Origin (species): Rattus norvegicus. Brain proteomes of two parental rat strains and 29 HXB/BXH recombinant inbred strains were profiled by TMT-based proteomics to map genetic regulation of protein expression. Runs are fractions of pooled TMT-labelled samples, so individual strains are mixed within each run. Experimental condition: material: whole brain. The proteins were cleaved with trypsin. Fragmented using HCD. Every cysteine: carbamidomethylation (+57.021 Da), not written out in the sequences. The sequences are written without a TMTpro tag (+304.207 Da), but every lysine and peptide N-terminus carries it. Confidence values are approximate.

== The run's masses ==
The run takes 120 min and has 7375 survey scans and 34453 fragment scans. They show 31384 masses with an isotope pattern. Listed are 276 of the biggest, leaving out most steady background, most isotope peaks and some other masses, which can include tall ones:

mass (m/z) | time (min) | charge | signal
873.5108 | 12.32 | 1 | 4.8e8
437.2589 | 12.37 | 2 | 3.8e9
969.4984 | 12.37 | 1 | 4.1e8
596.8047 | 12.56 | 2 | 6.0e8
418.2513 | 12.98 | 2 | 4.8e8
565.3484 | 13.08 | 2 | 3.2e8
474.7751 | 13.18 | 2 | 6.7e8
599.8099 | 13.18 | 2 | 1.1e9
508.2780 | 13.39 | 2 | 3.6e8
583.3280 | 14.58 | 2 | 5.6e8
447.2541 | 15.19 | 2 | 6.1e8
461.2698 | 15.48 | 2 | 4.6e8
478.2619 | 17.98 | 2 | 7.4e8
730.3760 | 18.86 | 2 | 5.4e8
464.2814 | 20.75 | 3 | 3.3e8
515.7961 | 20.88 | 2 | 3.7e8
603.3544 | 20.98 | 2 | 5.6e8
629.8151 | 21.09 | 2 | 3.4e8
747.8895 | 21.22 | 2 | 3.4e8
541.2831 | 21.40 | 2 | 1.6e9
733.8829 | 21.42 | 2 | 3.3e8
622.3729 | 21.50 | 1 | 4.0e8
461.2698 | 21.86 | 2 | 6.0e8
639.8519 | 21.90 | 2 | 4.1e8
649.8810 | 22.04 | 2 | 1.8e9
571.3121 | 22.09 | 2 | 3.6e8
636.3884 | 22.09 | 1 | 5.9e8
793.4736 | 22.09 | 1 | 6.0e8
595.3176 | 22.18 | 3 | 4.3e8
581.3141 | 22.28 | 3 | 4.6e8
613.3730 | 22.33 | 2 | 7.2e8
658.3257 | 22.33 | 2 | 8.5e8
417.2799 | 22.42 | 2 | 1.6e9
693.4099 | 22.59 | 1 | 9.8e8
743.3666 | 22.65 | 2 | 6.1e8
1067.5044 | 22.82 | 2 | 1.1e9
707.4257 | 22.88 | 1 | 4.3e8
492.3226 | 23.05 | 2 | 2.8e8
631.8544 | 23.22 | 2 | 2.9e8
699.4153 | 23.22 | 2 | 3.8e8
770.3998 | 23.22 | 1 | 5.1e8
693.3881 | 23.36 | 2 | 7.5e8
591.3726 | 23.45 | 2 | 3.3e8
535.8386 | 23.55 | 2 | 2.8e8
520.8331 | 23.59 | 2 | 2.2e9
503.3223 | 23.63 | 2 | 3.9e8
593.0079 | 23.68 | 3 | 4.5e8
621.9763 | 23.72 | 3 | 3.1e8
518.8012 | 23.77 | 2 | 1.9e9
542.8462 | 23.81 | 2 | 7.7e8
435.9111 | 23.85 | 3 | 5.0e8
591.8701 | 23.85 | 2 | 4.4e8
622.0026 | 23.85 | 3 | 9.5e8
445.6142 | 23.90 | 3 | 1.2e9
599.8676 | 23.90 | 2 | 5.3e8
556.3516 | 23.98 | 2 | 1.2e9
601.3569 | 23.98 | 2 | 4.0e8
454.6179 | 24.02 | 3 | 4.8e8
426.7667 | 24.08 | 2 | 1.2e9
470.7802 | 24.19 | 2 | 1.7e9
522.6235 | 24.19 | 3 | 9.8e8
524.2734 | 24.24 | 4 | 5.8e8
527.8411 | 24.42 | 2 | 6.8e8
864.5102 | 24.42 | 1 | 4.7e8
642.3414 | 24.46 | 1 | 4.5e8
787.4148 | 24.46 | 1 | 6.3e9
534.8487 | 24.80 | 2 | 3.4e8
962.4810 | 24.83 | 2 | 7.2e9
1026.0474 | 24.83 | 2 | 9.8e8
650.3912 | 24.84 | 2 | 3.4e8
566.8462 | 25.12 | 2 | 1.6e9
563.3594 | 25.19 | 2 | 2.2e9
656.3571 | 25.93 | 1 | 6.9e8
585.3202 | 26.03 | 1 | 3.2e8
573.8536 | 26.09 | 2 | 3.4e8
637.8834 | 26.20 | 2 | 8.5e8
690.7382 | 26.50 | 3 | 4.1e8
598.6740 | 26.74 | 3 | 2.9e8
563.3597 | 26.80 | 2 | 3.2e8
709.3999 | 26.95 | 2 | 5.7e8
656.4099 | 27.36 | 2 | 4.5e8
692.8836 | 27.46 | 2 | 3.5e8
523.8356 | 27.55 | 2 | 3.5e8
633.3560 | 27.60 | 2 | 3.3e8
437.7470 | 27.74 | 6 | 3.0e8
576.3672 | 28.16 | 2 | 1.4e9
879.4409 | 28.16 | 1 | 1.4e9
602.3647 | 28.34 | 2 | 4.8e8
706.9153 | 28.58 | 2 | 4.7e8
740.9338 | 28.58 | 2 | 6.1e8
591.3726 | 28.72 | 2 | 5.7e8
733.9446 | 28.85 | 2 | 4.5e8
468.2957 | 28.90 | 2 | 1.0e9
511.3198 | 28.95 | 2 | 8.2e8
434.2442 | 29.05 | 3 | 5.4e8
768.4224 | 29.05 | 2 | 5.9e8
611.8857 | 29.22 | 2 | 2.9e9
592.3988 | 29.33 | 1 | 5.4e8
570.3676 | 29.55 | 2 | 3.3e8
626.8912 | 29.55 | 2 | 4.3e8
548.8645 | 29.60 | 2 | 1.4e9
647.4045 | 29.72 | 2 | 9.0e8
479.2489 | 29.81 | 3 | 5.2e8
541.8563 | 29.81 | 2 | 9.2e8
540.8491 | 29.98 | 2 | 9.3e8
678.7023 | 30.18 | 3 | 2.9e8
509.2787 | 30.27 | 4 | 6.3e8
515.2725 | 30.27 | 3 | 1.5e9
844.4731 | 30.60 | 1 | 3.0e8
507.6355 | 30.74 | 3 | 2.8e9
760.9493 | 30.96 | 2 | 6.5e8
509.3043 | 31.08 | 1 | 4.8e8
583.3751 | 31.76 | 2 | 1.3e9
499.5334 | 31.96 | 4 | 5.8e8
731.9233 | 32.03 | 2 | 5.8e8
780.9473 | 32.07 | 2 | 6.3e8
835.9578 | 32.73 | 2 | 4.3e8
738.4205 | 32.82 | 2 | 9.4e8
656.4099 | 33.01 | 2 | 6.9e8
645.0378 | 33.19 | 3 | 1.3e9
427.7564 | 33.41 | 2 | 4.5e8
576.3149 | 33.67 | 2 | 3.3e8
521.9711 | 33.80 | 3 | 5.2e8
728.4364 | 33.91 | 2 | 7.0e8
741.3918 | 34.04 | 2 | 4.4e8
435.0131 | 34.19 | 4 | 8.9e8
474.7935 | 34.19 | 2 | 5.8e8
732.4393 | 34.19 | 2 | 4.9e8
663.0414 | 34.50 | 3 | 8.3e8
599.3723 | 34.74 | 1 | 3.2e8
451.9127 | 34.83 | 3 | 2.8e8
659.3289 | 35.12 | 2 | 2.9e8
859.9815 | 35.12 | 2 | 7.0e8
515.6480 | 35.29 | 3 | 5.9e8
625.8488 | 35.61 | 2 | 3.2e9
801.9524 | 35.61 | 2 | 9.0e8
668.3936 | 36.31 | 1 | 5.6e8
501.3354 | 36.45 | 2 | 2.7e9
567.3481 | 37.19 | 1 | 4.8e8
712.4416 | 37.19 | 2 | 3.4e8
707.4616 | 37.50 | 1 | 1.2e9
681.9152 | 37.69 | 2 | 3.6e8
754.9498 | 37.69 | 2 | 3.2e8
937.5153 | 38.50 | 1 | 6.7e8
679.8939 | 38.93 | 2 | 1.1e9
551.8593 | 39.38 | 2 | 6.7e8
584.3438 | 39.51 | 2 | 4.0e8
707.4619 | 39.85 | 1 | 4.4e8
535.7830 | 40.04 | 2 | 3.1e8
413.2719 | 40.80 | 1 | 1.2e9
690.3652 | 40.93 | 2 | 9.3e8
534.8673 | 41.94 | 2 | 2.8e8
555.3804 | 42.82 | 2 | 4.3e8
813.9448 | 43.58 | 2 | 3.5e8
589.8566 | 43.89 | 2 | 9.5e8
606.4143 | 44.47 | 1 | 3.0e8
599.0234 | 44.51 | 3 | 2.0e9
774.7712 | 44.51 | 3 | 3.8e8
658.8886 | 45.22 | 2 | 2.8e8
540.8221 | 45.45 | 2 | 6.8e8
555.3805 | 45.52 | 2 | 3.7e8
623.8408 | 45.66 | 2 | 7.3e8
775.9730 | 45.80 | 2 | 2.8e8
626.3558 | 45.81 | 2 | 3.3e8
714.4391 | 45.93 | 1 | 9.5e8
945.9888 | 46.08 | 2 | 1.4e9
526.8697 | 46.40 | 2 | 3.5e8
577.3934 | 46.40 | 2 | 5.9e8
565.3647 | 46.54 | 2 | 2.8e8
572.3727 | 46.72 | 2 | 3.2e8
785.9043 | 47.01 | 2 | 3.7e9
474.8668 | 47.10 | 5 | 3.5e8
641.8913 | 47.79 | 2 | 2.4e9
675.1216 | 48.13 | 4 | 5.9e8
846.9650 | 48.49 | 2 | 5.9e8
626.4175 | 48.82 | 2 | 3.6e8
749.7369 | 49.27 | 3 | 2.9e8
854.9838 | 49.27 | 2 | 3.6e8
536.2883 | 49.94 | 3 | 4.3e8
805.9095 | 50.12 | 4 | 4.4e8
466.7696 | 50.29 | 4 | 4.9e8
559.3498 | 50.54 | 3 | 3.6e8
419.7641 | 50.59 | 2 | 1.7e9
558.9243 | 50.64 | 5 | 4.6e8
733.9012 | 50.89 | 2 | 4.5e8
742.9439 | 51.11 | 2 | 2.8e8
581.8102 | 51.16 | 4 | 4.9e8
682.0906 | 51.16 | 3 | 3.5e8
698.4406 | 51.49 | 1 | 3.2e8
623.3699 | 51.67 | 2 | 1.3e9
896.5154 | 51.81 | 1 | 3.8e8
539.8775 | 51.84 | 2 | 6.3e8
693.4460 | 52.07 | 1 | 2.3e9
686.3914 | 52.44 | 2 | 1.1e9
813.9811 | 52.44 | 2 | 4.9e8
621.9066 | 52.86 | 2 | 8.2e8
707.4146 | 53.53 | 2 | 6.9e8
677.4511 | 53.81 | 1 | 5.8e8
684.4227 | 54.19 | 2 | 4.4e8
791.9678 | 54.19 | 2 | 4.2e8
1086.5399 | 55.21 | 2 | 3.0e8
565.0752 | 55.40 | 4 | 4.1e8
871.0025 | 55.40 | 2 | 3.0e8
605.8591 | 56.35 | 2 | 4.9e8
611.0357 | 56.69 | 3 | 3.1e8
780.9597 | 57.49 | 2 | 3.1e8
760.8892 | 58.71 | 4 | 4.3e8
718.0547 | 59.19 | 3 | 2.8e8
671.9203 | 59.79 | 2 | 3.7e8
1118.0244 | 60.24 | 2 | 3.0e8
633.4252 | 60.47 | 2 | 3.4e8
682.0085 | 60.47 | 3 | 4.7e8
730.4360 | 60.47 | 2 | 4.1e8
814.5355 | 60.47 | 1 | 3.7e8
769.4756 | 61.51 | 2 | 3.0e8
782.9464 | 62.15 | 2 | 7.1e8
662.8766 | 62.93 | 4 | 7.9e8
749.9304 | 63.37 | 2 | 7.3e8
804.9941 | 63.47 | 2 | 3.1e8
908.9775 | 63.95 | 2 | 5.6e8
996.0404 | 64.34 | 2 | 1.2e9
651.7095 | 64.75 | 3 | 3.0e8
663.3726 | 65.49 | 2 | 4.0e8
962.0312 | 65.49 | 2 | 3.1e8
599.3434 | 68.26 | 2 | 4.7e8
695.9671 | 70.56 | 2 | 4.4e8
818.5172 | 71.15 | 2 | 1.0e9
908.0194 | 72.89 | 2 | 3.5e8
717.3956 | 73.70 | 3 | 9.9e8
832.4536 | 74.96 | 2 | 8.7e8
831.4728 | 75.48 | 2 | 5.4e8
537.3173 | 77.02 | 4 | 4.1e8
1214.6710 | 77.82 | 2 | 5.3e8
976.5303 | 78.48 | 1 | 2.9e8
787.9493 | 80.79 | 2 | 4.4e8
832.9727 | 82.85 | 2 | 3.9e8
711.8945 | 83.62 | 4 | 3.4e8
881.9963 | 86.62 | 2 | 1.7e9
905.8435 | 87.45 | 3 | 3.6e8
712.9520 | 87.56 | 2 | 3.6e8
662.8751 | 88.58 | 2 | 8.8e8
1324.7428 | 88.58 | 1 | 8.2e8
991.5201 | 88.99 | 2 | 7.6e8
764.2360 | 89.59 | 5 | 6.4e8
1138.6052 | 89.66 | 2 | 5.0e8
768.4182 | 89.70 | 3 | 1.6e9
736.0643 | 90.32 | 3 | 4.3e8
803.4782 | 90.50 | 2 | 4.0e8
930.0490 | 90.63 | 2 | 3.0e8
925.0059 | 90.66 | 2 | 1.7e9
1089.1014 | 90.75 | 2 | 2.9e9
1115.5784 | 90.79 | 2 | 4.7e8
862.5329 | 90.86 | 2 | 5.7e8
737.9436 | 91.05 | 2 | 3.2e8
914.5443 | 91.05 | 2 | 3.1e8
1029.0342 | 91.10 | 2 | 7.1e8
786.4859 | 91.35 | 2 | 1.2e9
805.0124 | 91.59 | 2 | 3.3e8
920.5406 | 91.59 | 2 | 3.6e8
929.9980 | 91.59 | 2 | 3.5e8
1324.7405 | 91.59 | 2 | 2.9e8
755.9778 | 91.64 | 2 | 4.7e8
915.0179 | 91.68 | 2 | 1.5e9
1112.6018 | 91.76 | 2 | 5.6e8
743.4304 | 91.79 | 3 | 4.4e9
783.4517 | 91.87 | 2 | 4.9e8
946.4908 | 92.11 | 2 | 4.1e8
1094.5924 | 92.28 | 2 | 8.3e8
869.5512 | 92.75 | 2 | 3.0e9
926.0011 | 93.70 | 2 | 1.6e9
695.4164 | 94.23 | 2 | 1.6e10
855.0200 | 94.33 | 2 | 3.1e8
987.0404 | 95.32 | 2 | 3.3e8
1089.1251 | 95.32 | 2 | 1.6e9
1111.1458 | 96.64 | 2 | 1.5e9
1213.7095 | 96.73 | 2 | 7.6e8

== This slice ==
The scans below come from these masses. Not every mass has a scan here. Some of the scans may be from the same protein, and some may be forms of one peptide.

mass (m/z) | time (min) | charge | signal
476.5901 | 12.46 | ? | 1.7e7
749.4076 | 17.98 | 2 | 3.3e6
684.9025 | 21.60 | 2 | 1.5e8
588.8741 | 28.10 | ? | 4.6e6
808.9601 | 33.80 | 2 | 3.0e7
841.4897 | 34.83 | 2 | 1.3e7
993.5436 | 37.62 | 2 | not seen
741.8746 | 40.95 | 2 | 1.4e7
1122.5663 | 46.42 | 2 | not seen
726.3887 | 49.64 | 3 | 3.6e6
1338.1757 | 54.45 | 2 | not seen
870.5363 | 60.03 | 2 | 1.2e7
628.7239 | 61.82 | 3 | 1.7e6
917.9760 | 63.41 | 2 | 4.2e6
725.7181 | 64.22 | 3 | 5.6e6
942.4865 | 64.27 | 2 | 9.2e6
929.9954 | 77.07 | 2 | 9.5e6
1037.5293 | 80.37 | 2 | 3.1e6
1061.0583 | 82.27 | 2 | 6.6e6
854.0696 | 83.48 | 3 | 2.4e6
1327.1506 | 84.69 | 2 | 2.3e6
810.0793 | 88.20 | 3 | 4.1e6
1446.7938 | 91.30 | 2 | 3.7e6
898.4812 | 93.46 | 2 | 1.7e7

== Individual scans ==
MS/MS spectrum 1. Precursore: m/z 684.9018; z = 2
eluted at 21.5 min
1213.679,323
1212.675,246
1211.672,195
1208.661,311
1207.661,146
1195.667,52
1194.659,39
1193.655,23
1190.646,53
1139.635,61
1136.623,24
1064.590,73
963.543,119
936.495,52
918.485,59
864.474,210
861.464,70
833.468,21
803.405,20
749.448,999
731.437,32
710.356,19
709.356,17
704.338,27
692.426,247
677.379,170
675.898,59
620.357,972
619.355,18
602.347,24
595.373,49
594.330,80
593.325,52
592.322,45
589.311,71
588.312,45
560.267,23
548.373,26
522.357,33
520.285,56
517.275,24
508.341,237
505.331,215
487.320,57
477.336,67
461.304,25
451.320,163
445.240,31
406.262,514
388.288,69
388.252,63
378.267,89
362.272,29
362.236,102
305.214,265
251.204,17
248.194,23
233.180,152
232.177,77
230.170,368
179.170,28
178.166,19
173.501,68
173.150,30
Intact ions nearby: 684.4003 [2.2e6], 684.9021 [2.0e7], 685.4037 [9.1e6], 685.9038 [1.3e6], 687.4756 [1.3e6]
Peaks accounted for:
451.320 y1 +K
508.341 y2 +G
595.373 y3 +S
692.426 y4 +P
749.448 y5 +G
864.474 y6 +D
963.543 y7 +V
406.262 b1 +T
505.331 b2 +V
620.357 b3 +D
677.379 b4 +G
861.464 b6 +PS
918.485 b7 +G
731.437 y5-H2O
487.320 b2-H2O
602.347 b3-H2O
378.267 a1
477.336 a2
833.468 a6
675.898 parent-H2O 2+
305.214 whole tag
Top hit: TVDGPSGK (prob. 99%)

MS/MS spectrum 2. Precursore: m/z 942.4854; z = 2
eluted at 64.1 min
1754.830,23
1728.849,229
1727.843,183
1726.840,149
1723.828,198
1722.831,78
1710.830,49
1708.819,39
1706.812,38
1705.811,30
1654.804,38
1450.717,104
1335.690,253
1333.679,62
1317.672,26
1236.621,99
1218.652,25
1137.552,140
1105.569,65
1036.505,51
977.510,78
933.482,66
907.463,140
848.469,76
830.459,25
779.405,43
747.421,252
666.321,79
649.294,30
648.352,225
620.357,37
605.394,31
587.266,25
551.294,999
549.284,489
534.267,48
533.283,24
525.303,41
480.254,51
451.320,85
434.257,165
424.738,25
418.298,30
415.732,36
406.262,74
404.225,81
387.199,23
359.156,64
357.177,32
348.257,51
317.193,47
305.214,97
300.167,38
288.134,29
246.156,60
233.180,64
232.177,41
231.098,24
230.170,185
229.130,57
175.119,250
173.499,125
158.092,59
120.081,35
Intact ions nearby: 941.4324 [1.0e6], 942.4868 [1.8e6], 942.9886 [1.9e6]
Peaks accounted for:
175.119 y1 +R
246.156 y2 +A
317.193 y3 +A
404.225 y4 +S
551.294 y5 +F
666.321 y6 +D
779.405 y7 +I
907.463 y8 +Q
1036.505 y9 +E
1137.552 y10 +T
1236.621 y11 +V
1335.690 y12 +V
1450.717 y13 +D
434.257 b1 +E
549.284 b2 +D
648.352 b3 +V
747.421 b4 +V
848.469 b5 +T
977.510 b6 +E
1105.569 b7 +Q
1218.652 b8 +I
1333.679 b9 +D
158.092 y1-NH3
229.130 y2-NH3
300.167 y3-NH3
387.199 y4-NH3
533.283 y5-H2O
534.267 y5-NH3
649.294 y6-NH3
1317.672 y12-H2O
830.459 b5-H2O
406.262 a1
620.357 a3
933.482 parent-H2O 2+
231.098 int(TE)
357.177 int(QID)
359.156 int(TEQ)
120.081 imm F
305.214 whole tag
Top hit: EDVVTEQIDFSAAR (prob. 99%)

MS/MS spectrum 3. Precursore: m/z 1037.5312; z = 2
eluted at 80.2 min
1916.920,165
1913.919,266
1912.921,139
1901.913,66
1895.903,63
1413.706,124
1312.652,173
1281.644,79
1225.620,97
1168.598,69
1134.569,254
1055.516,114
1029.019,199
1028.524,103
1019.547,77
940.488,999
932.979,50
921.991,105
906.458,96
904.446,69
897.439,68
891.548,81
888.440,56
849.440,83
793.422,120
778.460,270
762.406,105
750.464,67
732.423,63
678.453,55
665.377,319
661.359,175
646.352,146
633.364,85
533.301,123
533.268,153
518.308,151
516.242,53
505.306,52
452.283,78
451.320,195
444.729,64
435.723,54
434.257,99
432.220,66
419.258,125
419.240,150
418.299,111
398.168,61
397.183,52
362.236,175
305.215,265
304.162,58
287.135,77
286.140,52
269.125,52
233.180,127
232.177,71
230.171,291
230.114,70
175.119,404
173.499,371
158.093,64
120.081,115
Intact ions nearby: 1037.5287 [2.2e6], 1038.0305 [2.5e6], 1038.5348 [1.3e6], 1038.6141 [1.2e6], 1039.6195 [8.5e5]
Peaks accounted for:
175.119 y1 +R
304.162 y2 +E
432.220 y3 +Q
533.268 y4 +T
646.352 y5 +I
793.422 y6 +F
940.488 y7 +F
1055.516 y8 +D
1168.598 y9 +I
1225.620 y10 +G
1312.652 y11 +S
1413.706 y12 +T
362.236 b1 +G
419.258 b2 +G
533.301 b3 +N
661.359 b4 +Q
762.406 b5 +T
849.440 b6 +S
906.458 b7 +G
1019.547 b8 +I
1134.569 b9 +D
1281.644 b10 +F
158.093 y1-NH3
287.135 y2-NH3
516.242 y4-NH3
505.306 a3
633.364 a4
1028.524 parent-H2O 2+
1029.019 parent-NH3 2+
230.114 int(QT)
286.140 int(GID)
120.081 imm F
305.215 whole tag
Top hit: GGNQTSGIDFFITQER (prob. 99%)

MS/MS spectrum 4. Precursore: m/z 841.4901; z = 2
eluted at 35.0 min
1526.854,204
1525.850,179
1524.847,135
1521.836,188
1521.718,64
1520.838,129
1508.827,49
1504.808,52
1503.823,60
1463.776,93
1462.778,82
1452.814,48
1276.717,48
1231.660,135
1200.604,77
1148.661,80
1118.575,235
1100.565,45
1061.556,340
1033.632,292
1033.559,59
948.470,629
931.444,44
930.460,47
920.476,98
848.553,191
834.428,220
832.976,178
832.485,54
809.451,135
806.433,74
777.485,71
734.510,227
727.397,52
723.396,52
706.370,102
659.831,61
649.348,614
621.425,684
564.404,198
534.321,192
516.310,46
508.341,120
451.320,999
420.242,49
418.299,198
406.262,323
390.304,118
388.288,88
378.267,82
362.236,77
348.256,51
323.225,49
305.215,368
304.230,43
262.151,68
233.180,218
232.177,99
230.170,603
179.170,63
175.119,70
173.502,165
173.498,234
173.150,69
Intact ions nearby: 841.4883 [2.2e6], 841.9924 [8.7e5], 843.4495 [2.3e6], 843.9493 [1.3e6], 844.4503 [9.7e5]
Peaks accounted for:
451.320 y1 +K
564.404 y2 +I
621.425 y3 +G
734.510 y4 +I
848.553 y5 +N
1033.632 y7 +GQ
1148.661 y8 +D
1276.717 y9 +Q
406.262 b1 +T
534.321 b2 +Q
649.348 b3 +D
706.370 b4 +G
834.428 b5 +Q
948.470 b6 +N
1061.556 b7 +I
1118.575 b8 +G
1231.660 b9 +I
516.310 b2-H2O
930.460 b6-H2O
931.444 b6-NH3
1100.565 b8-H2O
378.267 a1
806.433 a5
920.476 a6
1033.559 a7
832.485 parent-H2O 2+
832.976 parent-NH3 2+
305.215 whole tag
Top hit: TQDGQNIGIK (prob. 99%)

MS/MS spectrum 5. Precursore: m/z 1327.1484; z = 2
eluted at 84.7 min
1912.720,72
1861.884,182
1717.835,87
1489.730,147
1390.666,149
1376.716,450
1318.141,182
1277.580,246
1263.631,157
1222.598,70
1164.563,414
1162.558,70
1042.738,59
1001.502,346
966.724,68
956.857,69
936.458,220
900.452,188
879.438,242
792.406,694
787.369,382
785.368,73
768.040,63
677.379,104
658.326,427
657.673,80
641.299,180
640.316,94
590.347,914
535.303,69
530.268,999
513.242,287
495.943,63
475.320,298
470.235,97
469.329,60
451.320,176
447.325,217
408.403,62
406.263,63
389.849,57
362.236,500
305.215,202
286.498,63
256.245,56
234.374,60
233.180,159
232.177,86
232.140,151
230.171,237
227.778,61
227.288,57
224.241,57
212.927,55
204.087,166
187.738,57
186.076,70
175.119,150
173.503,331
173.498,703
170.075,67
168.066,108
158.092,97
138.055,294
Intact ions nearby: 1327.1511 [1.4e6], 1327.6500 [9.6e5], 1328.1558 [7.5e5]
Peaks accounted for:
175.119 y1 +R
232.140 y2 +G
530.268 y5 +PSN
658.326 y6 +Q
787.369 y7 +E
900.452 y8 +I
1001.502 y9 +T
1164.563 y10 +Y
1263.631 y11 +V
1376.716 y12 +L
1717.835 y15 +PED
1861.884 y17 +SG
362.236 b1 +G
475.320 b2 +I
590.347 b3 +D
677.379 b4 +S
792.406 b5 +D
879.438 b6 +S
936.458 b7 +G
1162.558 b9 +PE
1277.580 b10 +D
1390.666 b11 +L
1489.730 b12 +V
158.092 y1-NH3
513.242 y5-NH3
640.316 y6-H2O
641.299 y6-NH3
447.325 a2
1318.141 parent-H2O 2+
305.215 whole tag
Top hit: GIDSDSGPEDLVYTIEQPSNGR (prob. 99%)

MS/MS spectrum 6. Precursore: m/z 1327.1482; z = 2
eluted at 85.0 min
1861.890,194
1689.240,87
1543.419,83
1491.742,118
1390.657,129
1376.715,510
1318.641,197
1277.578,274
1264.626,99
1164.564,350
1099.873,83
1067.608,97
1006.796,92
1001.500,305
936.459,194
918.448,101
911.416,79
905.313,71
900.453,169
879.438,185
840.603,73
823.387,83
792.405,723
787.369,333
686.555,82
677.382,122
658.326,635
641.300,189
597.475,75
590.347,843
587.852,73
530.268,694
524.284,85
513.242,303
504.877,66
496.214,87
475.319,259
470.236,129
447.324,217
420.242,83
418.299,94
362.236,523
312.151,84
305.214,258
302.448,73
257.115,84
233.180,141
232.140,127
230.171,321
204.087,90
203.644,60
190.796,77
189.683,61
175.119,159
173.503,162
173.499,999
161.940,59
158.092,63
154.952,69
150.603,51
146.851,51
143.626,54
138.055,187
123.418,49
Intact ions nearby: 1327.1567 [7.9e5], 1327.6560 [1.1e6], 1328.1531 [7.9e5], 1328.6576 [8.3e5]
Same precursor as scan 5 and at about the same time. Shared peaks include that scan's y5, y6, y7, y8, y9, y10, y12 and y17.
Peaks accounted for:
175.119 y1 +R
232.140 y2 +G
530.268 y5 +PSN
658.326 y6 +Q
787.369 y7 +E
900.453 y8 +I
1001.500 y9 +T
1164.564 y10 +Y
1376.715 y12 +LV
1491.742 y13 +D
1861.890 y17
362.236 b1 +G
475.319 b2 +I
590.347 b3 +D
677.382 b4 +S
792.405 b5 +D
879.438 b6 +S
936.459 b7 +G
1277.578 b10 +PED
1390.657 b11 +L
158.092 y1-NH3
513.242 y5-NH3
641.300 y6-NH3
918.448 b7-H2O
447.324 a2
1318.641 parent-NH3 2+
305.214 whole tag
Top hit: GIDSDSGPEDLVYTIEQPSNGR (prob. 99%)

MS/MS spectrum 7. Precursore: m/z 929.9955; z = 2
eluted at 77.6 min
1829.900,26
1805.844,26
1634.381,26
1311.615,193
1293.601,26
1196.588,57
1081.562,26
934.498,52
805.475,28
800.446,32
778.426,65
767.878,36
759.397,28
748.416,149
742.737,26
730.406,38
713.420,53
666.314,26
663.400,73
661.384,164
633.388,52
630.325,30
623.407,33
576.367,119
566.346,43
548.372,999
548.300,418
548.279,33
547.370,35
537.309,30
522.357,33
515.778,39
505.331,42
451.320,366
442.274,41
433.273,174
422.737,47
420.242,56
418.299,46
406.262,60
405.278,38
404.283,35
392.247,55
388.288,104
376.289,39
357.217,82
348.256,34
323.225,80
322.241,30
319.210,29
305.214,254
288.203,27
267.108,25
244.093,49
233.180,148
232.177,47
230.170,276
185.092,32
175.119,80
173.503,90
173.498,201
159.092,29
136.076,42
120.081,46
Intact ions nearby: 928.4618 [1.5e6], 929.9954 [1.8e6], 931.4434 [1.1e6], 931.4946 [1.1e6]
Peaks accounted for:
451.320 y1 +K
548.372 y2 +P
663.400 y3 +D
778.426 y4 +D
433.273 b1 +Q
548.300 b2 +D
661.384 b3 +I
748.416 b4 +S
934.498 b5 +W
1081.562 b6 +F
1196.588 b7 +D
1311.615 b8 +D
730.406 b4-H2O
1293.601 b8-H2O
405.278 a1
633.388 a3
120.081 imm F
159.092 imm W
305.214 whole tag
Top hit: QDISWFDDPK (prob. 99%)

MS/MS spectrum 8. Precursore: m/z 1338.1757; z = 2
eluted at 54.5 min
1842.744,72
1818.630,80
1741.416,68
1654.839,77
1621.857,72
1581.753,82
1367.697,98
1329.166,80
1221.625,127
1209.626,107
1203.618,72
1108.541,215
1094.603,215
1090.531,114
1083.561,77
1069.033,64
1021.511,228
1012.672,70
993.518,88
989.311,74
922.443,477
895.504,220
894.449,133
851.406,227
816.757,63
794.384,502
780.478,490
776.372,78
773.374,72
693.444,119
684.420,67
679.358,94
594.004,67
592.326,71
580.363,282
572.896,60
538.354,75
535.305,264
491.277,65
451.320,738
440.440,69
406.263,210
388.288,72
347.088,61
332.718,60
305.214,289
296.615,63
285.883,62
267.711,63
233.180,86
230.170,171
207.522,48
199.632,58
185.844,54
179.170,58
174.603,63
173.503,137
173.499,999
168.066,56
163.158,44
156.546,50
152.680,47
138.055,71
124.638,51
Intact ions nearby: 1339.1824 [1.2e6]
Peaks accounted for:
451.320 y1 +K
580.363 y2 +E
693.444 y3 +L
780.478 y4 +S
895.504 y5 +D
1094.603 y7 +AQ
1209.626 y8 +D
1367.697 y10 +SA
1654.839 y13 +SLS
406.263 b1 +T
535.305 b2 +E
592.326 b3 +G
679.358 b4 +S
794.384 b5 +D
851.406 b6 +G
922.443 b7 +A
1021.511 b8 +V
1108.541 b9 +S
1221.625 b10 +L
1581.753 b14
776.372 b5-H2O
1090.531 b9-H2O
1203.618 b10-H2O
894.449 a7
993.518 a8
1329.166 parent-H2O 2+
305.214 whole tag
Top hit: TEGSDGAVSLSSADAQDSLEK (prob. 99%)

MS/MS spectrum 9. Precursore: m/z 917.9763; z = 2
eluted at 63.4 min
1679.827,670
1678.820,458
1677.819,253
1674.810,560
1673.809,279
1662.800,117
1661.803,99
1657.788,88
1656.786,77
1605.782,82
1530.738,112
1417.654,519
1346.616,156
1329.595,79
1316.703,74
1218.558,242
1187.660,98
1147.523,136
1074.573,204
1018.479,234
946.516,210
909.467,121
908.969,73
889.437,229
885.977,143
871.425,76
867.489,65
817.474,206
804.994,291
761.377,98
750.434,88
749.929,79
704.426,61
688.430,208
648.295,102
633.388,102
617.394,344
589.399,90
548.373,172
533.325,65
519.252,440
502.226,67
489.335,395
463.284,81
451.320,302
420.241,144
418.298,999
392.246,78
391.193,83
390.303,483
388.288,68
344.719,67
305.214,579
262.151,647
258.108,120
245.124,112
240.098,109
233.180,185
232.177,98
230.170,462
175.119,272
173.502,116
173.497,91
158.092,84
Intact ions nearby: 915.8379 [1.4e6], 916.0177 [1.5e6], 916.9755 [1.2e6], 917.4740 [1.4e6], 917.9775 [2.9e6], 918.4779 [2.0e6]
Peaks accounted for:
175.119 y1 +R
262.151 y2 +S
391.193 y3 +E
519.252 y4 +Q
648.295 y5 +E
761.377 y6 +L
889.437 y7 +Q
1018.479 y8 +E
1147.523 y9 +E
1218.558 y10 +A
1346.616 y11 +Q
1417.654 y12 +A
418.298 b1 +L
489.335 b2 +A
617.394 b3 +Q
688.430 b4 +A
817.474 b5 +E
946.516 b6 +E
1074.573 b7 +Q
1187.660 b8 +L
1316.703 b9 +E
158.092 y1-NH3
245.124 y2-NH3
502.226 y4-NH3
871.425 y7-H2O
1329.595 y11-NH3
390.303 a1
589.399 a3
908.969 parent-H2O 2+
909.467 parent-NH3 2+
240.098 int(EQ-H2O)
258.108 int(EQ)
305.214 whole tag
Top hit: LAQAEEQLEQESR (prob. 99%)

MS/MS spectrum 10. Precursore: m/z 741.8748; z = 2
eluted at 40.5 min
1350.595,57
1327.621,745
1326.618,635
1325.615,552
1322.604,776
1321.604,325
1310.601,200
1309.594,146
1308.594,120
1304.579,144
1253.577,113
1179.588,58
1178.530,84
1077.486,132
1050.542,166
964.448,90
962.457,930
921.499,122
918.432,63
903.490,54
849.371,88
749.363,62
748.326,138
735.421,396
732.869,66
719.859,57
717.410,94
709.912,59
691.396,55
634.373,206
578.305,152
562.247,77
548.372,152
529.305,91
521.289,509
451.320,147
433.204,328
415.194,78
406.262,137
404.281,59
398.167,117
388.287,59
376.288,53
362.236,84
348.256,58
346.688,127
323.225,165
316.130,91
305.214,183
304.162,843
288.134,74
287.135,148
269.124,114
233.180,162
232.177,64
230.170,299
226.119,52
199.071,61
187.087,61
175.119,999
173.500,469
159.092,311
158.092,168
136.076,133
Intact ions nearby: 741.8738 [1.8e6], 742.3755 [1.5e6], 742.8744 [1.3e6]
Peaks accounted for:
175.119 y1 +R
304.162 y2 +E
433.204 y3 +E
562.247 y4 +E
748.326 y5 +W
849.371 y6 +T
962.457 y7 +L
1077.486 y8 +D
406.262 b1 +T
521.289 b2 +D
634.373 b3 +L
735.421 b4 +T
921.499 b5 +W
1050.542 b6 +E
1179.588 b7 +E
158.092 y1-NH3
287.135 y2-NH3
415.194 y3-H2O
717.410 b4-H2O
903.490 b5-H2O
732.869 parent-H2O 2+
288.134 int(TW)
316.130 int(WE)
159.092 imm W
305.214 whole tag
Top hit: TDLTWEEER (prob. 99%)

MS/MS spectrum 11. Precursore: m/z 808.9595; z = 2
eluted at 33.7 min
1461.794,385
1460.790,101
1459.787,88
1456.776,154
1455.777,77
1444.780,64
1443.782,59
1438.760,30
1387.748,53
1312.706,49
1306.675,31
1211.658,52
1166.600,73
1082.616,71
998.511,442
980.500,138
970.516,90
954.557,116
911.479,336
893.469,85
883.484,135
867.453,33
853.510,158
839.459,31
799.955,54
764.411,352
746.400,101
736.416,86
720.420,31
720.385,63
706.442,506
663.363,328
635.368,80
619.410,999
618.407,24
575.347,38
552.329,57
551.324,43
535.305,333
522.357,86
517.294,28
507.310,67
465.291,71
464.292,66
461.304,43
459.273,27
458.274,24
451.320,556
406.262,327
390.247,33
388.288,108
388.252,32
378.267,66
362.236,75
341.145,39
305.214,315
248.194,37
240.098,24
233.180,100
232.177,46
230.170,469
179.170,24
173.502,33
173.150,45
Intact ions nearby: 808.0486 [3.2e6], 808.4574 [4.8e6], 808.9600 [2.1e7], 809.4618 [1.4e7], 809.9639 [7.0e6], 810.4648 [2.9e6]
Peaks accounted for:
451.320 y1 +K
522.357 y2 +A
619.410 y3 +P
706.442 y4 +S
853.510 y5 +F
954.557 y6 +T
1082.616 y7 +Q
1211.658 y8 +E
406.262 b1 +T
535.305 b2 +E
663.363 b3 +Q
764.411 b4 +T
911.479 b5 +F
998.511 b6 +S
1166.600 b8 +PA
517.294 b2-H2O
746.400 b4-H2O
893.469 b5-H2O
980.500 b6-H2O
378.267 a1
507.310 a2
635.368 a3
736.416 a4
883.484 a5
970.516 a6
799.955 parent-H2O 2+
305.214 whole tag
Top hit: TEQTFSPAK (prob. 99%)

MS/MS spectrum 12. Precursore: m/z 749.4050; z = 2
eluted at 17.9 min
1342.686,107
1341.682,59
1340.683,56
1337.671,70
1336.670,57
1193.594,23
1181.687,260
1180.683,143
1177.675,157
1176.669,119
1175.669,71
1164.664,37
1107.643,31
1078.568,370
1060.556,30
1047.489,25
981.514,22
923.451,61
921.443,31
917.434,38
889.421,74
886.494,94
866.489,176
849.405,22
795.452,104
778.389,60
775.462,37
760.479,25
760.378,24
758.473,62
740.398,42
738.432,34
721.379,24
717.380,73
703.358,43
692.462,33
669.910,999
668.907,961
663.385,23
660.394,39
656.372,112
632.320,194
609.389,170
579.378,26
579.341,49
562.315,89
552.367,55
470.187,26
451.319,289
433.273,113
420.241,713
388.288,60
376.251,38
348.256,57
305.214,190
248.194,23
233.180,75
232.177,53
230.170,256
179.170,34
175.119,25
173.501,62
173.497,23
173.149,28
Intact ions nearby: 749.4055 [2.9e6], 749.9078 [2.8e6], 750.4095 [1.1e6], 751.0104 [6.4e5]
Peaks accounted for:
451.319 y1 +K
552.367 y2 +T
609.389 y3 +G
738.432 y4 +E
795.452 y5 +G
866.489 y6 +A
981.514 y7 +D
1078.568 y8 +P
420.241 b1 +D
632.320 b3 +PD
703.358 b4 +A
760.378 b5 +G
889.421 b6 +E
1047.489 b8 +GT
1060.556 y8-H2O
740.398 parent-H2O 2+
470.187 int(PDAGE)
305.214 whole tag
Top hit: DPDAGEGTK (prob. 99%)

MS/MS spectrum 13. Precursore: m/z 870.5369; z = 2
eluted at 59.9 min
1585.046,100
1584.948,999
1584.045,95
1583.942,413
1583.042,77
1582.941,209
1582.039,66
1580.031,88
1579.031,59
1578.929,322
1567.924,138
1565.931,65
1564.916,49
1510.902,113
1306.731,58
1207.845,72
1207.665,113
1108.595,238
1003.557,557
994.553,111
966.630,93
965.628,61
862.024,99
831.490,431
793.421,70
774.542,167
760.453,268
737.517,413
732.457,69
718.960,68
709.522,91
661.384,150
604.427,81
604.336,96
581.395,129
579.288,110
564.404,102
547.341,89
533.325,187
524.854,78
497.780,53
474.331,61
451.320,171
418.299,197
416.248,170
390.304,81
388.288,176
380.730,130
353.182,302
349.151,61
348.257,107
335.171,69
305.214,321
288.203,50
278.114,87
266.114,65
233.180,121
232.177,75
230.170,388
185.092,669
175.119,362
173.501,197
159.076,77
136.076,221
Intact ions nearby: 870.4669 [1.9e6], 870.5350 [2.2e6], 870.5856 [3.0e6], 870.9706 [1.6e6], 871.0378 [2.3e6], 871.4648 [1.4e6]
Peaks accounted for:
175.119 y1 +R
579.288 y4 +FQE
793.421 y6 +TI
1003.557 y8 +PI
737.517 b1 +K
524.854 b4 2+ +PIT
581.395 b5 2+ +I
718.960 b7 2+ +FQ
709.522 a1
862.024 parent-NH3 2+
305.214 whole tag
Top hit: KPITIFQER (prob. 98%)

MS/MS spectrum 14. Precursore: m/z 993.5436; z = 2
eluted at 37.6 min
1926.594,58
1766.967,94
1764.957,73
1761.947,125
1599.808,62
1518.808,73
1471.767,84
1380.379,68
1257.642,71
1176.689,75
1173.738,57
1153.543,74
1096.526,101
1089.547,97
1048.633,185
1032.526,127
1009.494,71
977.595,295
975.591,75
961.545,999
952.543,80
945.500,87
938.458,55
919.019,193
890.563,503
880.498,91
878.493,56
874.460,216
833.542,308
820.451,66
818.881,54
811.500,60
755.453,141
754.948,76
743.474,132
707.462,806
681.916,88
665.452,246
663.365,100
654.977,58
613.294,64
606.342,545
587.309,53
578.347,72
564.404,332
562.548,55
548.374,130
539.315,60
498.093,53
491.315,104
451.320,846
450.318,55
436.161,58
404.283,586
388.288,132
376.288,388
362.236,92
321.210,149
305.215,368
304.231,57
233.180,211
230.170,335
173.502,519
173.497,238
Peaks accounted for:
451.320 y1 +K
564.404 y2 +L
665.452 y3 +T
833.542 y5 +PA
890.563 y6 +G
977.595 y7 +S
1048.633 y8 +A
1176.689 y9 +Q
404.283 b1 +V
491.315 b2 +S
606.342 b3 +D
663.365 b4 +G
938.458 b6 +M[Oxidation]Q
1009.494 b7 +A
1096.526 b8 +S
1153.543 b9 +G
1518.808 y13-CH4SO
874.460 b6-CH4SO
945.500 b7-CH4SO
1032.526 b8-CH4SO
1089.547 b9-CH4SO
1257.642 b11-CH4SO
1471.767 b13-CH4SO
376.288 a1
578.347 a3
961.545 parent-CH4SO 2+
305.215 whole tag
Top hit: VSDGM[Oxidation]QASGPATLK (prob. 99%)

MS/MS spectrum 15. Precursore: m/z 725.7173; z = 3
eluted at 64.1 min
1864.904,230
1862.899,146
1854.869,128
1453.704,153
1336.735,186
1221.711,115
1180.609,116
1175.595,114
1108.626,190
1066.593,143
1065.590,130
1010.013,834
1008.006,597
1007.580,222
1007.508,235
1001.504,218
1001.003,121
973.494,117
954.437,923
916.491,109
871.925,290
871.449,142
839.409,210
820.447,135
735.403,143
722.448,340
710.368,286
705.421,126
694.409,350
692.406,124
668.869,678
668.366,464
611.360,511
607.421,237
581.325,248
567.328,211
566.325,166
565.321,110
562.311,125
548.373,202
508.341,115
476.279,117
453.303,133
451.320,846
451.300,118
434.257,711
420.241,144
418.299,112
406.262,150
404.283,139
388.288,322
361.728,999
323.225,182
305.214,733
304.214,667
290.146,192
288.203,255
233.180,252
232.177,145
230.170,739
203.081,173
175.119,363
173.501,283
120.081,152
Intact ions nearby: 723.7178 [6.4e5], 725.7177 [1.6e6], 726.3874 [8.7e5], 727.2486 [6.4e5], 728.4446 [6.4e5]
Peaks accounted for:
451.320 y1 +K
607.421 y2 +R
304.214 y2 2+
722.448 y3 +D
361.728 y3 2+
1007.580 y6 +GID
1108.626 y7 +T
1221.711 y8 +L
611.360 y8 2+
1336.735 y9 +D
668.869 y9 2+
871.449 y12 2+ +FEE
434.257 b1 +E
581.325 b2 +F
710.368 b3 +E
839.409 b4 +E
954.437 b5 +D
1453.704 b10
705.421 y3-NH3
820.447 y4-NH3
406.262 a1
120.081 imm F
305.214 whole tag
Top hit: EFEEDLTGIDDRK (prob. 99%)

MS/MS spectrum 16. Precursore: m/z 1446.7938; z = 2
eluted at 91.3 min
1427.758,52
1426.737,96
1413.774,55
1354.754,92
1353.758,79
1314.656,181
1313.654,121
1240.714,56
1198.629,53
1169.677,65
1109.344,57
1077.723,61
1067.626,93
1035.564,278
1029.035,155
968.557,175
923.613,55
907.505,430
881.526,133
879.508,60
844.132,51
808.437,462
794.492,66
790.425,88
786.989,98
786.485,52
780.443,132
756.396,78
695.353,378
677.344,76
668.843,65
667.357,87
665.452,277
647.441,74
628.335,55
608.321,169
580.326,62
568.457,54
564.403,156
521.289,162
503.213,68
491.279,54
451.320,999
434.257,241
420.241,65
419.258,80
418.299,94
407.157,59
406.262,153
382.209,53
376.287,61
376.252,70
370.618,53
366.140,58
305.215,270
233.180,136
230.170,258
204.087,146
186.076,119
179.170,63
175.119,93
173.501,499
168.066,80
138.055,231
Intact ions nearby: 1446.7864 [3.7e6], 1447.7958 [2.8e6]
Peaks accounted for:
451.320 y1 +K
564.403 y2 +I
665.452 y3 +T
794.492 y4 +E
881.526 y5 +S
968.557 y6 +S
1067.626 y7 +V
1353.758 y10 +GQT
434.257 b1 +E
521.289 b2 +S
608.321 b3 +S
695.353 b4 +S
808.437 b5 +L
907.505 b6 +V
1035.564 b7 +Q
1198.629 b8 +Y
1313.654 b9 +D
1426.737 b10 +L
647.441 y3-H2O
677.344 b4-H2O
790.425 b5-H2O
406.262 a1
580.326 a3
667.357 a4
780.443 a5
879.508 a6
407.157 int(QYD)
305.215 whole tag
1314.656 b9 isotope
1354.754 y10 isotope
Top hit: ESSSLVQYDLIGQTVSSETIK (prob. 99%)

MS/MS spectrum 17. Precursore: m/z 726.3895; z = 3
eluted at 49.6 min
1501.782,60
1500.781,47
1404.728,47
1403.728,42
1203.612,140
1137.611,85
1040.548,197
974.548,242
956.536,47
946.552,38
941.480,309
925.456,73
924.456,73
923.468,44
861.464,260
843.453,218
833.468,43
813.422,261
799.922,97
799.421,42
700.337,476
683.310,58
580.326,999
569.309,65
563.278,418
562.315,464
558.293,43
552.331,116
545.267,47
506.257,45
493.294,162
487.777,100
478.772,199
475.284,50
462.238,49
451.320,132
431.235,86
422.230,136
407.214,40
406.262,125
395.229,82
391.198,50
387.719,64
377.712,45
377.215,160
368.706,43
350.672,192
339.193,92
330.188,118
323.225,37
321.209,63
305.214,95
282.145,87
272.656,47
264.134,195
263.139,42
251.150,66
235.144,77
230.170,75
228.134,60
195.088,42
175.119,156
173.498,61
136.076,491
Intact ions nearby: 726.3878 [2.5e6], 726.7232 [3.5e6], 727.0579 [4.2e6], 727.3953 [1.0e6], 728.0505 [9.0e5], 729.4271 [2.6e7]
Peaks accounted for:
175.119 y1 +R
377.215 y3 +TT
506.257 y4 +E
563.278 y5 +G
282.145 y5 2+
700.337 y6 +H
350.672 y6 2+
813.422 y7 +L
407.214 y7 2+
941.480 y8 +Q
1040.548 y9 +V
1203.612 y10 +Y
1403.728 y12 +SL
1500.781 y13 +P
799.421 y14 2+ +P
406.262 b1 +T
493.294 b2 +S
580.326 b3 +S
861.464 b6 +PPS
974.548 b7 +L
1137.611 b8 +Y
545.267 y5-H2O
683.310 y6-NH3
923.468 y8-H2O
924.456 y8-NH3
462.238 y8-H2O 2+
475.284 b2-H2O
562.315 b3-H2O
843.453 b6-H2O
956.536 b7-H2O
552.331 a3
833.468 a6
946.552 a7
195.088 int(HG)
228.134 int(VQ)
235.144 int(YV-CO)
251.150 int(LH)
263.139 int(YV)
391.198 int(YVQ)
395.229 int(PPSL)
558.293 int(PPSLY)
136.076 imm Y
305.214 whole tag
925.456 y8-NH3 isotope
1404.728 y12 isotope
1501.782 y13 isotope
Top hit: TSSPPSLYVQLHGETTR (prob. 99%)

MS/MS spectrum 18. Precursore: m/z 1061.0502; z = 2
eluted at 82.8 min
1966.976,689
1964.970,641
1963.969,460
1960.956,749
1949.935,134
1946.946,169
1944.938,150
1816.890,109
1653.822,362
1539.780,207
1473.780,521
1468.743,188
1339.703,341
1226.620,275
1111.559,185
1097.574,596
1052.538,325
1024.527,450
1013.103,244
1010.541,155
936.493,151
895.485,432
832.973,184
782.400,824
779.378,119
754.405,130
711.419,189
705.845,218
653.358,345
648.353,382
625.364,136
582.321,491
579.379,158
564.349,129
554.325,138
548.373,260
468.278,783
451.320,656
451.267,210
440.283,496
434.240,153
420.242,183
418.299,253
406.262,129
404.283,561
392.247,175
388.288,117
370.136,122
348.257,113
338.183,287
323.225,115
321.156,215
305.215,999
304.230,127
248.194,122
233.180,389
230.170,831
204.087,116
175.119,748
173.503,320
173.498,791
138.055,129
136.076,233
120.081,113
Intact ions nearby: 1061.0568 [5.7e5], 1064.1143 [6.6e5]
Peaks accounted for:
175.119 y1 +R
338.183 y2 +Y
451.267 y3 +L
564.349 y4 +L
711.419 y5 +F
1010.541 y8 +GNQ
1097.574 y9 +S
1226.620 y10 +E
1339.703 y11 +L
1468.743 y12 +E
1539.780 y13 +A
1653.822 y14 +N
468.278 b1 +Y
582.321 b2 +N
653.358 b3 +A
782.400 b4 +E
895.485 b5 +L
1024.527 b6 +E
1111.559 b7 +S
321.156 y2-NH3
434.240 y3-NH3
936.493 y7-NH3
440.283 a1
554.325 a2
625.364 a3
754.405 a4
1052.538 parent-NH3 2+
120.081 imm F
136.076 imm Y
305.215 whole tag
Top hit: YNAELESGNQFLLYR (prob. 99%)

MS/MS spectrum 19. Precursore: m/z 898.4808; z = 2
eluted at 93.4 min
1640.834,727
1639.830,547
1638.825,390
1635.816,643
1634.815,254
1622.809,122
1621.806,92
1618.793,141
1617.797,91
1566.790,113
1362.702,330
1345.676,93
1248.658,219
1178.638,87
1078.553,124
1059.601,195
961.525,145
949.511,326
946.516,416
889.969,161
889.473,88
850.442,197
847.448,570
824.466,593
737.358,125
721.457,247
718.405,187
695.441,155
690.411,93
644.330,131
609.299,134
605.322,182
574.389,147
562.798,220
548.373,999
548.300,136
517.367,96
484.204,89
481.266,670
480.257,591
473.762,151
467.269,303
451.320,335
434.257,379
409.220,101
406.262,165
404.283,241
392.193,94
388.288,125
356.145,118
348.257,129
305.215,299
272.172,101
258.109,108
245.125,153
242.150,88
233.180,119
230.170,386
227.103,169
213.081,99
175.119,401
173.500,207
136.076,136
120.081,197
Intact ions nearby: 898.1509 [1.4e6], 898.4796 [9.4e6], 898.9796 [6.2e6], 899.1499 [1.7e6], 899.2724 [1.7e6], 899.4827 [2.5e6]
Peaks accounted for:
175.119 y1 +R
409.220 y3 +FS
480.257 y4 +A
609.299 y5 +E
737.358 y6 +Q
850.442 y7 +L
949.511 y8 +V
1078.553 y9 +E
1248.658 y11 +GL
1362.702 y12 +N
434.257 b1 +E
548.300 b2 +N
605.322 b3 +G
718.405 b4 +L
847.448 b5 +E
946.516 b6 +V
1059.601 b7 +L
245.125 y2-NH3
392.193 y3-NH3
1345.676 y12-NH3
406.262 a1
690.411 a4
889.473 parent-H2O 2+
889.969 parent-NH3 2+
120.081 imm F
305.215 whole tag
Top hit: ENGLEVLQEAFSR (prob. 99%)

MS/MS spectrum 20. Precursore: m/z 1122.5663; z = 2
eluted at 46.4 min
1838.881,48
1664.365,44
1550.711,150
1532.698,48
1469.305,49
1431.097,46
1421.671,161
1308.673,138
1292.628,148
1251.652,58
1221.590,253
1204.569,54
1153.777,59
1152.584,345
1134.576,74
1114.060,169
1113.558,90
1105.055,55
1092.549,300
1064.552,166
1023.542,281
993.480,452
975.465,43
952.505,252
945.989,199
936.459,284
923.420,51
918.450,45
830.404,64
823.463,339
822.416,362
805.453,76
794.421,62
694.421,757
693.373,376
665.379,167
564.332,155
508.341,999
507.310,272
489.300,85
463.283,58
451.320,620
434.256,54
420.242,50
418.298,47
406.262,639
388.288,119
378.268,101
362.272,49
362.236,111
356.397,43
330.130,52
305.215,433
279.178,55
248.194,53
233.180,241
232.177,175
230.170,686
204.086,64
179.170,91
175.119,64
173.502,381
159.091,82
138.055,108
Peaks accounted for:
451.320 y1 +K
508.341 y2 +G
694.421 y3 +W
823.463 y4 +E
952.505 y5 +E
1023.542 y6 +A
1152.584 y7 +E
1251.652 y8 +V
1308.673 y9 +G
1838.881 y14
406.262 b1 +T
507.310 b2 +T
564.332 b3 +G
693.373 b4 +E
822.416 b5 +E
936.459 b6 +N
993.480 b7 +G
1092.549 b8 +V
1221.590 b9 +E
1292.628 b10 +A
1421.671 b11 +E
1550.711 b12 +E
805.453 y4-H2O
1134.576 y7-H2O
489.300 b2-H2O
918.450 b6-H2O
975.465 b7-H2O
1204.569 b9-NH3
1532.698 b12-H2O
378.268 a1
665.379 a4
794.421 a5
1064.552 a8
1113.558 parent-H2O 2+
1114.060 parent-NH3 2+
330.130 int(EAE)
159.091 imm W
305.215 whole tag
Top hit: TTGEENGVEAEEWGK (prob. 99%)

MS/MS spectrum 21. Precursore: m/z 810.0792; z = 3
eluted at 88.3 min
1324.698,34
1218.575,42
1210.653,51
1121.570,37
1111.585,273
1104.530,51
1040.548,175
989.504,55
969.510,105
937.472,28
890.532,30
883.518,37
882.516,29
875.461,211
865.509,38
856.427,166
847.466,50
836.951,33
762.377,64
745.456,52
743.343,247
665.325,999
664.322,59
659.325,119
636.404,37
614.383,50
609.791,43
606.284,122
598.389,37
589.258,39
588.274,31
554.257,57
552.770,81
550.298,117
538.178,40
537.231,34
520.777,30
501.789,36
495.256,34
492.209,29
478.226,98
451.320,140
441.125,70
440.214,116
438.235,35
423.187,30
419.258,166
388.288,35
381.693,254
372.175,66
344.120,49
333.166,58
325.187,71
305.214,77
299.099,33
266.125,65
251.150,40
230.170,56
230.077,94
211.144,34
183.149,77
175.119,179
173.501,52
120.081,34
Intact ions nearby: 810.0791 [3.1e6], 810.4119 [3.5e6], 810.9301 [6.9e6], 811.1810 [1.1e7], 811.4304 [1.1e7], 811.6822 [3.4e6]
Peaks accounted for:
175.119 y1 +R
478.226 y4 +STD
606.284 y5 +Q
743.343 y6 +H
372.175 y6 2+
856.427 y7 +L
969.510 y8 +L
1040.548 y9 +A
520.777 y9 2+
1111.585 y10 +A
1210.653 y11 +V
1324.698 y12 +N
419.258 b1 +N
550.298 b2 +M
665.325 b3 +D
762.377 b4 +P
875.461 b5 +L
989.504 b6 +N
1104.530 b7 +D
1218.575 b8 +N
588.274 y5-H2O
589.258 y5-NH3
847.466 a5
183.149 int(PL-CO)
211.144 int(PL)
230.077 int(ND)
251.150 int(LH)
266.125 int(HQ)
325.187 int(PLN)
344.120 int(NDN)
440.214 int(DPLN)
554.257 int(PLNDN)
305.214 whole tag
Top hit: NMDPLNDNVAALLHQSTDR (prob. 99%)

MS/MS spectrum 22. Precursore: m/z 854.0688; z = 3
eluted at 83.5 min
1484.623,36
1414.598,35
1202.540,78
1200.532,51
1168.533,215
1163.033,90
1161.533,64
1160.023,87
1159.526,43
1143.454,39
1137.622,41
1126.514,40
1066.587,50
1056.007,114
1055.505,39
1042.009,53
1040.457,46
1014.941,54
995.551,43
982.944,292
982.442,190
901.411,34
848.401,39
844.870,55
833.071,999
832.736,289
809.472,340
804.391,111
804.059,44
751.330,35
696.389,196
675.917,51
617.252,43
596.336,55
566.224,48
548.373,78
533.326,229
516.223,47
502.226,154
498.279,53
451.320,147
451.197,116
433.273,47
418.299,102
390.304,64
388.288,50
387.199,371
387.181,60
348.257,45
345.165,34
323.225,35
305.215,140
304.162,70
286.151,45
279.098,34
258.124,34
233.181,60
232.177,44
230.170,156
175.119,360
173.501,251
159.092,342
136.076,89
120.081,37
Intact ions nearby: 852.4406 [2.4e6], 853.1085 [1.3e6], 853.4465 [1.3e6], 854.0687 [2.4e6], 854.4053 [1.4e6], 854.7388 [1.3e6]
Peaks accounted for:
175.119 y1 +R
304.162 y2 +E
451.197 y3 +M[Oxidation]
566.224 y4 +D
418.299 b1 +L
533.326 b2 +D
696.389 b3 +Y
809.472 b4 +L
995.551 b5 +W
1066.587 b6 +A
1137.622 b7 +A
1055.505 b15 2+
286.151 y2-H2O
387.199 y3-CH4SO
502.226 y4-CH4SO
617.252 y5-CH4SO
390.304 a1
832.736 parent-CH4SO 3+
848.401 parent-NH3 3+
136.076 imm Y
159.092 imm W
305.215 whole tag
Top hit: LDYLWAAQAEEERDDM[Oxidation]ER (prob. 99%)

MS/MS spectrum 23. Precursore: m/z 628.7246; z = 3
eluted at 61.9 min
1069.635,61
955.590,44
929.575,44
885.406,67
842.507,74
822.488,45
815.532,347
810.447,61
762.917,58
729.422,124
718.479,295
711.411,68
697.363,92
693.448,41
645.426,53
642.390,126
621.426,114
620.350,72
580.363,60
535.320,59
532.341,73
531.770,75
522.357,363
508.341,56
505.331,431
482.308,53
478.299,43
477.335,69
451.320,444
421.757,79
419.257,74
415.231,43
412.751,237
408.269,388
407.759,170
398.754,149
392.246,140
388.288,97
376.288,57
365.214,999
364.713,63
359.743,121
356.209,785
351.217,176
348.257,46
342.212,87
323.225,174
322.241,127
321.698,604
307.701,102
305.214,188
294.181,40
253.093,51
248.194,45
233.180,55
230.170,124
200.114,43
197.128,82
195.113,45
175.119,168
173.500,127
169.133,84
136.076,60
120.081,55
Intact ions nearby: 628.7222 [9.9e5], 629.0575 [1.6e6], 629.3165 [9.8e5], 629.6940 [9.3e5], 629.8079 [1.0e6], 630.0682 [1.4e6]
Peaks accounted for:
451.320 y1 +K
522.357 y2 +A
621.426 y3 +V
718.479 y4 +P
359.743 y4 2+
815.532 y5 +P
408.269 y5 2+
929.575 y6 +N
392.246 b1 +S
505.331 b2 +L
642.390 b3 +H
321.698 b3 2+
729.422 b4 +S
365.214 b4 2+
842.507 b5 +I
421.757 b5 2+
955.590 b6 +I
478.299 b6 2+
1069.635 b7 +N
535.320 b7 2+
711.411 b4-H2O
356.209 b4-H2O 2+
412.751 b5-H2O 2+
477.335 a2
169.133 int(PV-CO)
195.113 int(PP)
197.128 int(PV)
294.181 int(PPV)
305.214 whole tag
Top hit: SLHSIINPPVAK (prob. 99%)

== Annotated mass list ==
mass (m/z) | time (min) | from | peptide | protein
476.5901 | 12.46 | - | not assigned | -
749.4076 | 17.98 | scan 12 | DPDAGEGTK | Dmxl2
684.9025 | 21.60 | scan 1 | TVDGPSGK | Gapdh
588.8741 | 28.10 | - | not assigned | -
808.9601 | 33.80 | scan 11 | TEQTFSPAK | Add1
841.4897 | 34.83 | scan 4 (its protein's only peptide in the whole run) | TQDGQNIGIK | Neto2 (rests on one peptide)
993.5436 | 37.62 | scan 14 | VSDGM[Oxidation]QASGPATLK | Cspg4
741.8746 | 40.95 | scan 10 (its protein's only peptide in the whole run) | TDLTWEEER | Mrps27 (rests on one peptide)
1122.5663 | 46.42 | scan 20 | TTGEENGVEAEEWGK | Dnm1l (or a close relative)
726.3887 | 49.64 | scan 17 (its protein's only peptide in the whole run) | TSSPPSLYVQLHGETTR | Phlpp1 (rests on one peptide)
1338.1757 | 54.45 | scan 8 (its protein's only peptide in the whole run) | TEGSDGAVSLSSADAQDSLEK | Chml (rests on one peptide)
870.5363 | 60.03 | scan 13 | KPITIFQER | Gapdh
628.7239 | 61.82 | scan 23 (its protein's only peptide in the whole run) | SLHSIINPPVAK | Gfm2 (rests on one peptide)
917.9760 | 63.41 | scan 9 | LAQAEEQLEQESR | Myh14
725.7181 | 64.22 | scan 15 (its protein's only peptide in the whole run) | EFEEDLTGIDDRK | Rbp1 (rests on one peptide)
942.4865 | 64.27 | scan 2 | EDVVTEQIDFSAAR | Pakap
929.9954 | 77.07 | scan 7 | QDISWFDDPK | Abcb1a
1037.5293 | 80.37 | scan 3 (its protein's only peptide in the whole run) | GGNQTSGIDFFITQER | Smg9 (rests on one peptide)
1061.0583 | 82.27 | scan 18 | YNAELESGNQFLLYR | T-kininogen 2 (P08932)
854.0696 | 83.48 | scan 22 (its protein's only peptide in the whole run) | LDYLWAAQAEEERDDM[Oxidation]ER | Adcy1 (rests on one peptide)
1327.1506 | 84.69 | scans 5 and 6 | GIDSDSGPEDLVYTIEQPSNGR | Cspg4
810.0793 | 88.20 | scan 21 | NMDPLNDNVAALLHQSTDR | Myh14
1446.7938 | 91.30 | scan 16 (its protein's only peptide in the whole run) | ESSSLVQYDLIGQTVSSETIK | Gabra4 (rests on one peptide)
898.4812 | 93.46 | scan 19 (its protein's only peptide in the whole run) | ENGLEVLQEAFSR | Dnajc13 (rests on one peptide)

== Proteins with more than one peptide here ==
- Scans 1 and 13: 2 peptides of Glyceraldehyde-3-phosphate dehydrogenase (Gapdh, P04797). These scans cover residues 70-78 and 185-192 of its 333 residues.
- Scans 5, 6 and 14: 2 peptides of Chondroitin sulfate proteoglycan 4 (Cspg4, Q00657). These scans cover residues 643-656 and 1503-1524 of its 2326 residues.
- Scans 9 and 21: 2 peptides of Myosin heavy chain 14 (Myh14, A0A8I6A9A3). These scans cover residues 618-636 and 1885-1897 of its 2041 residues.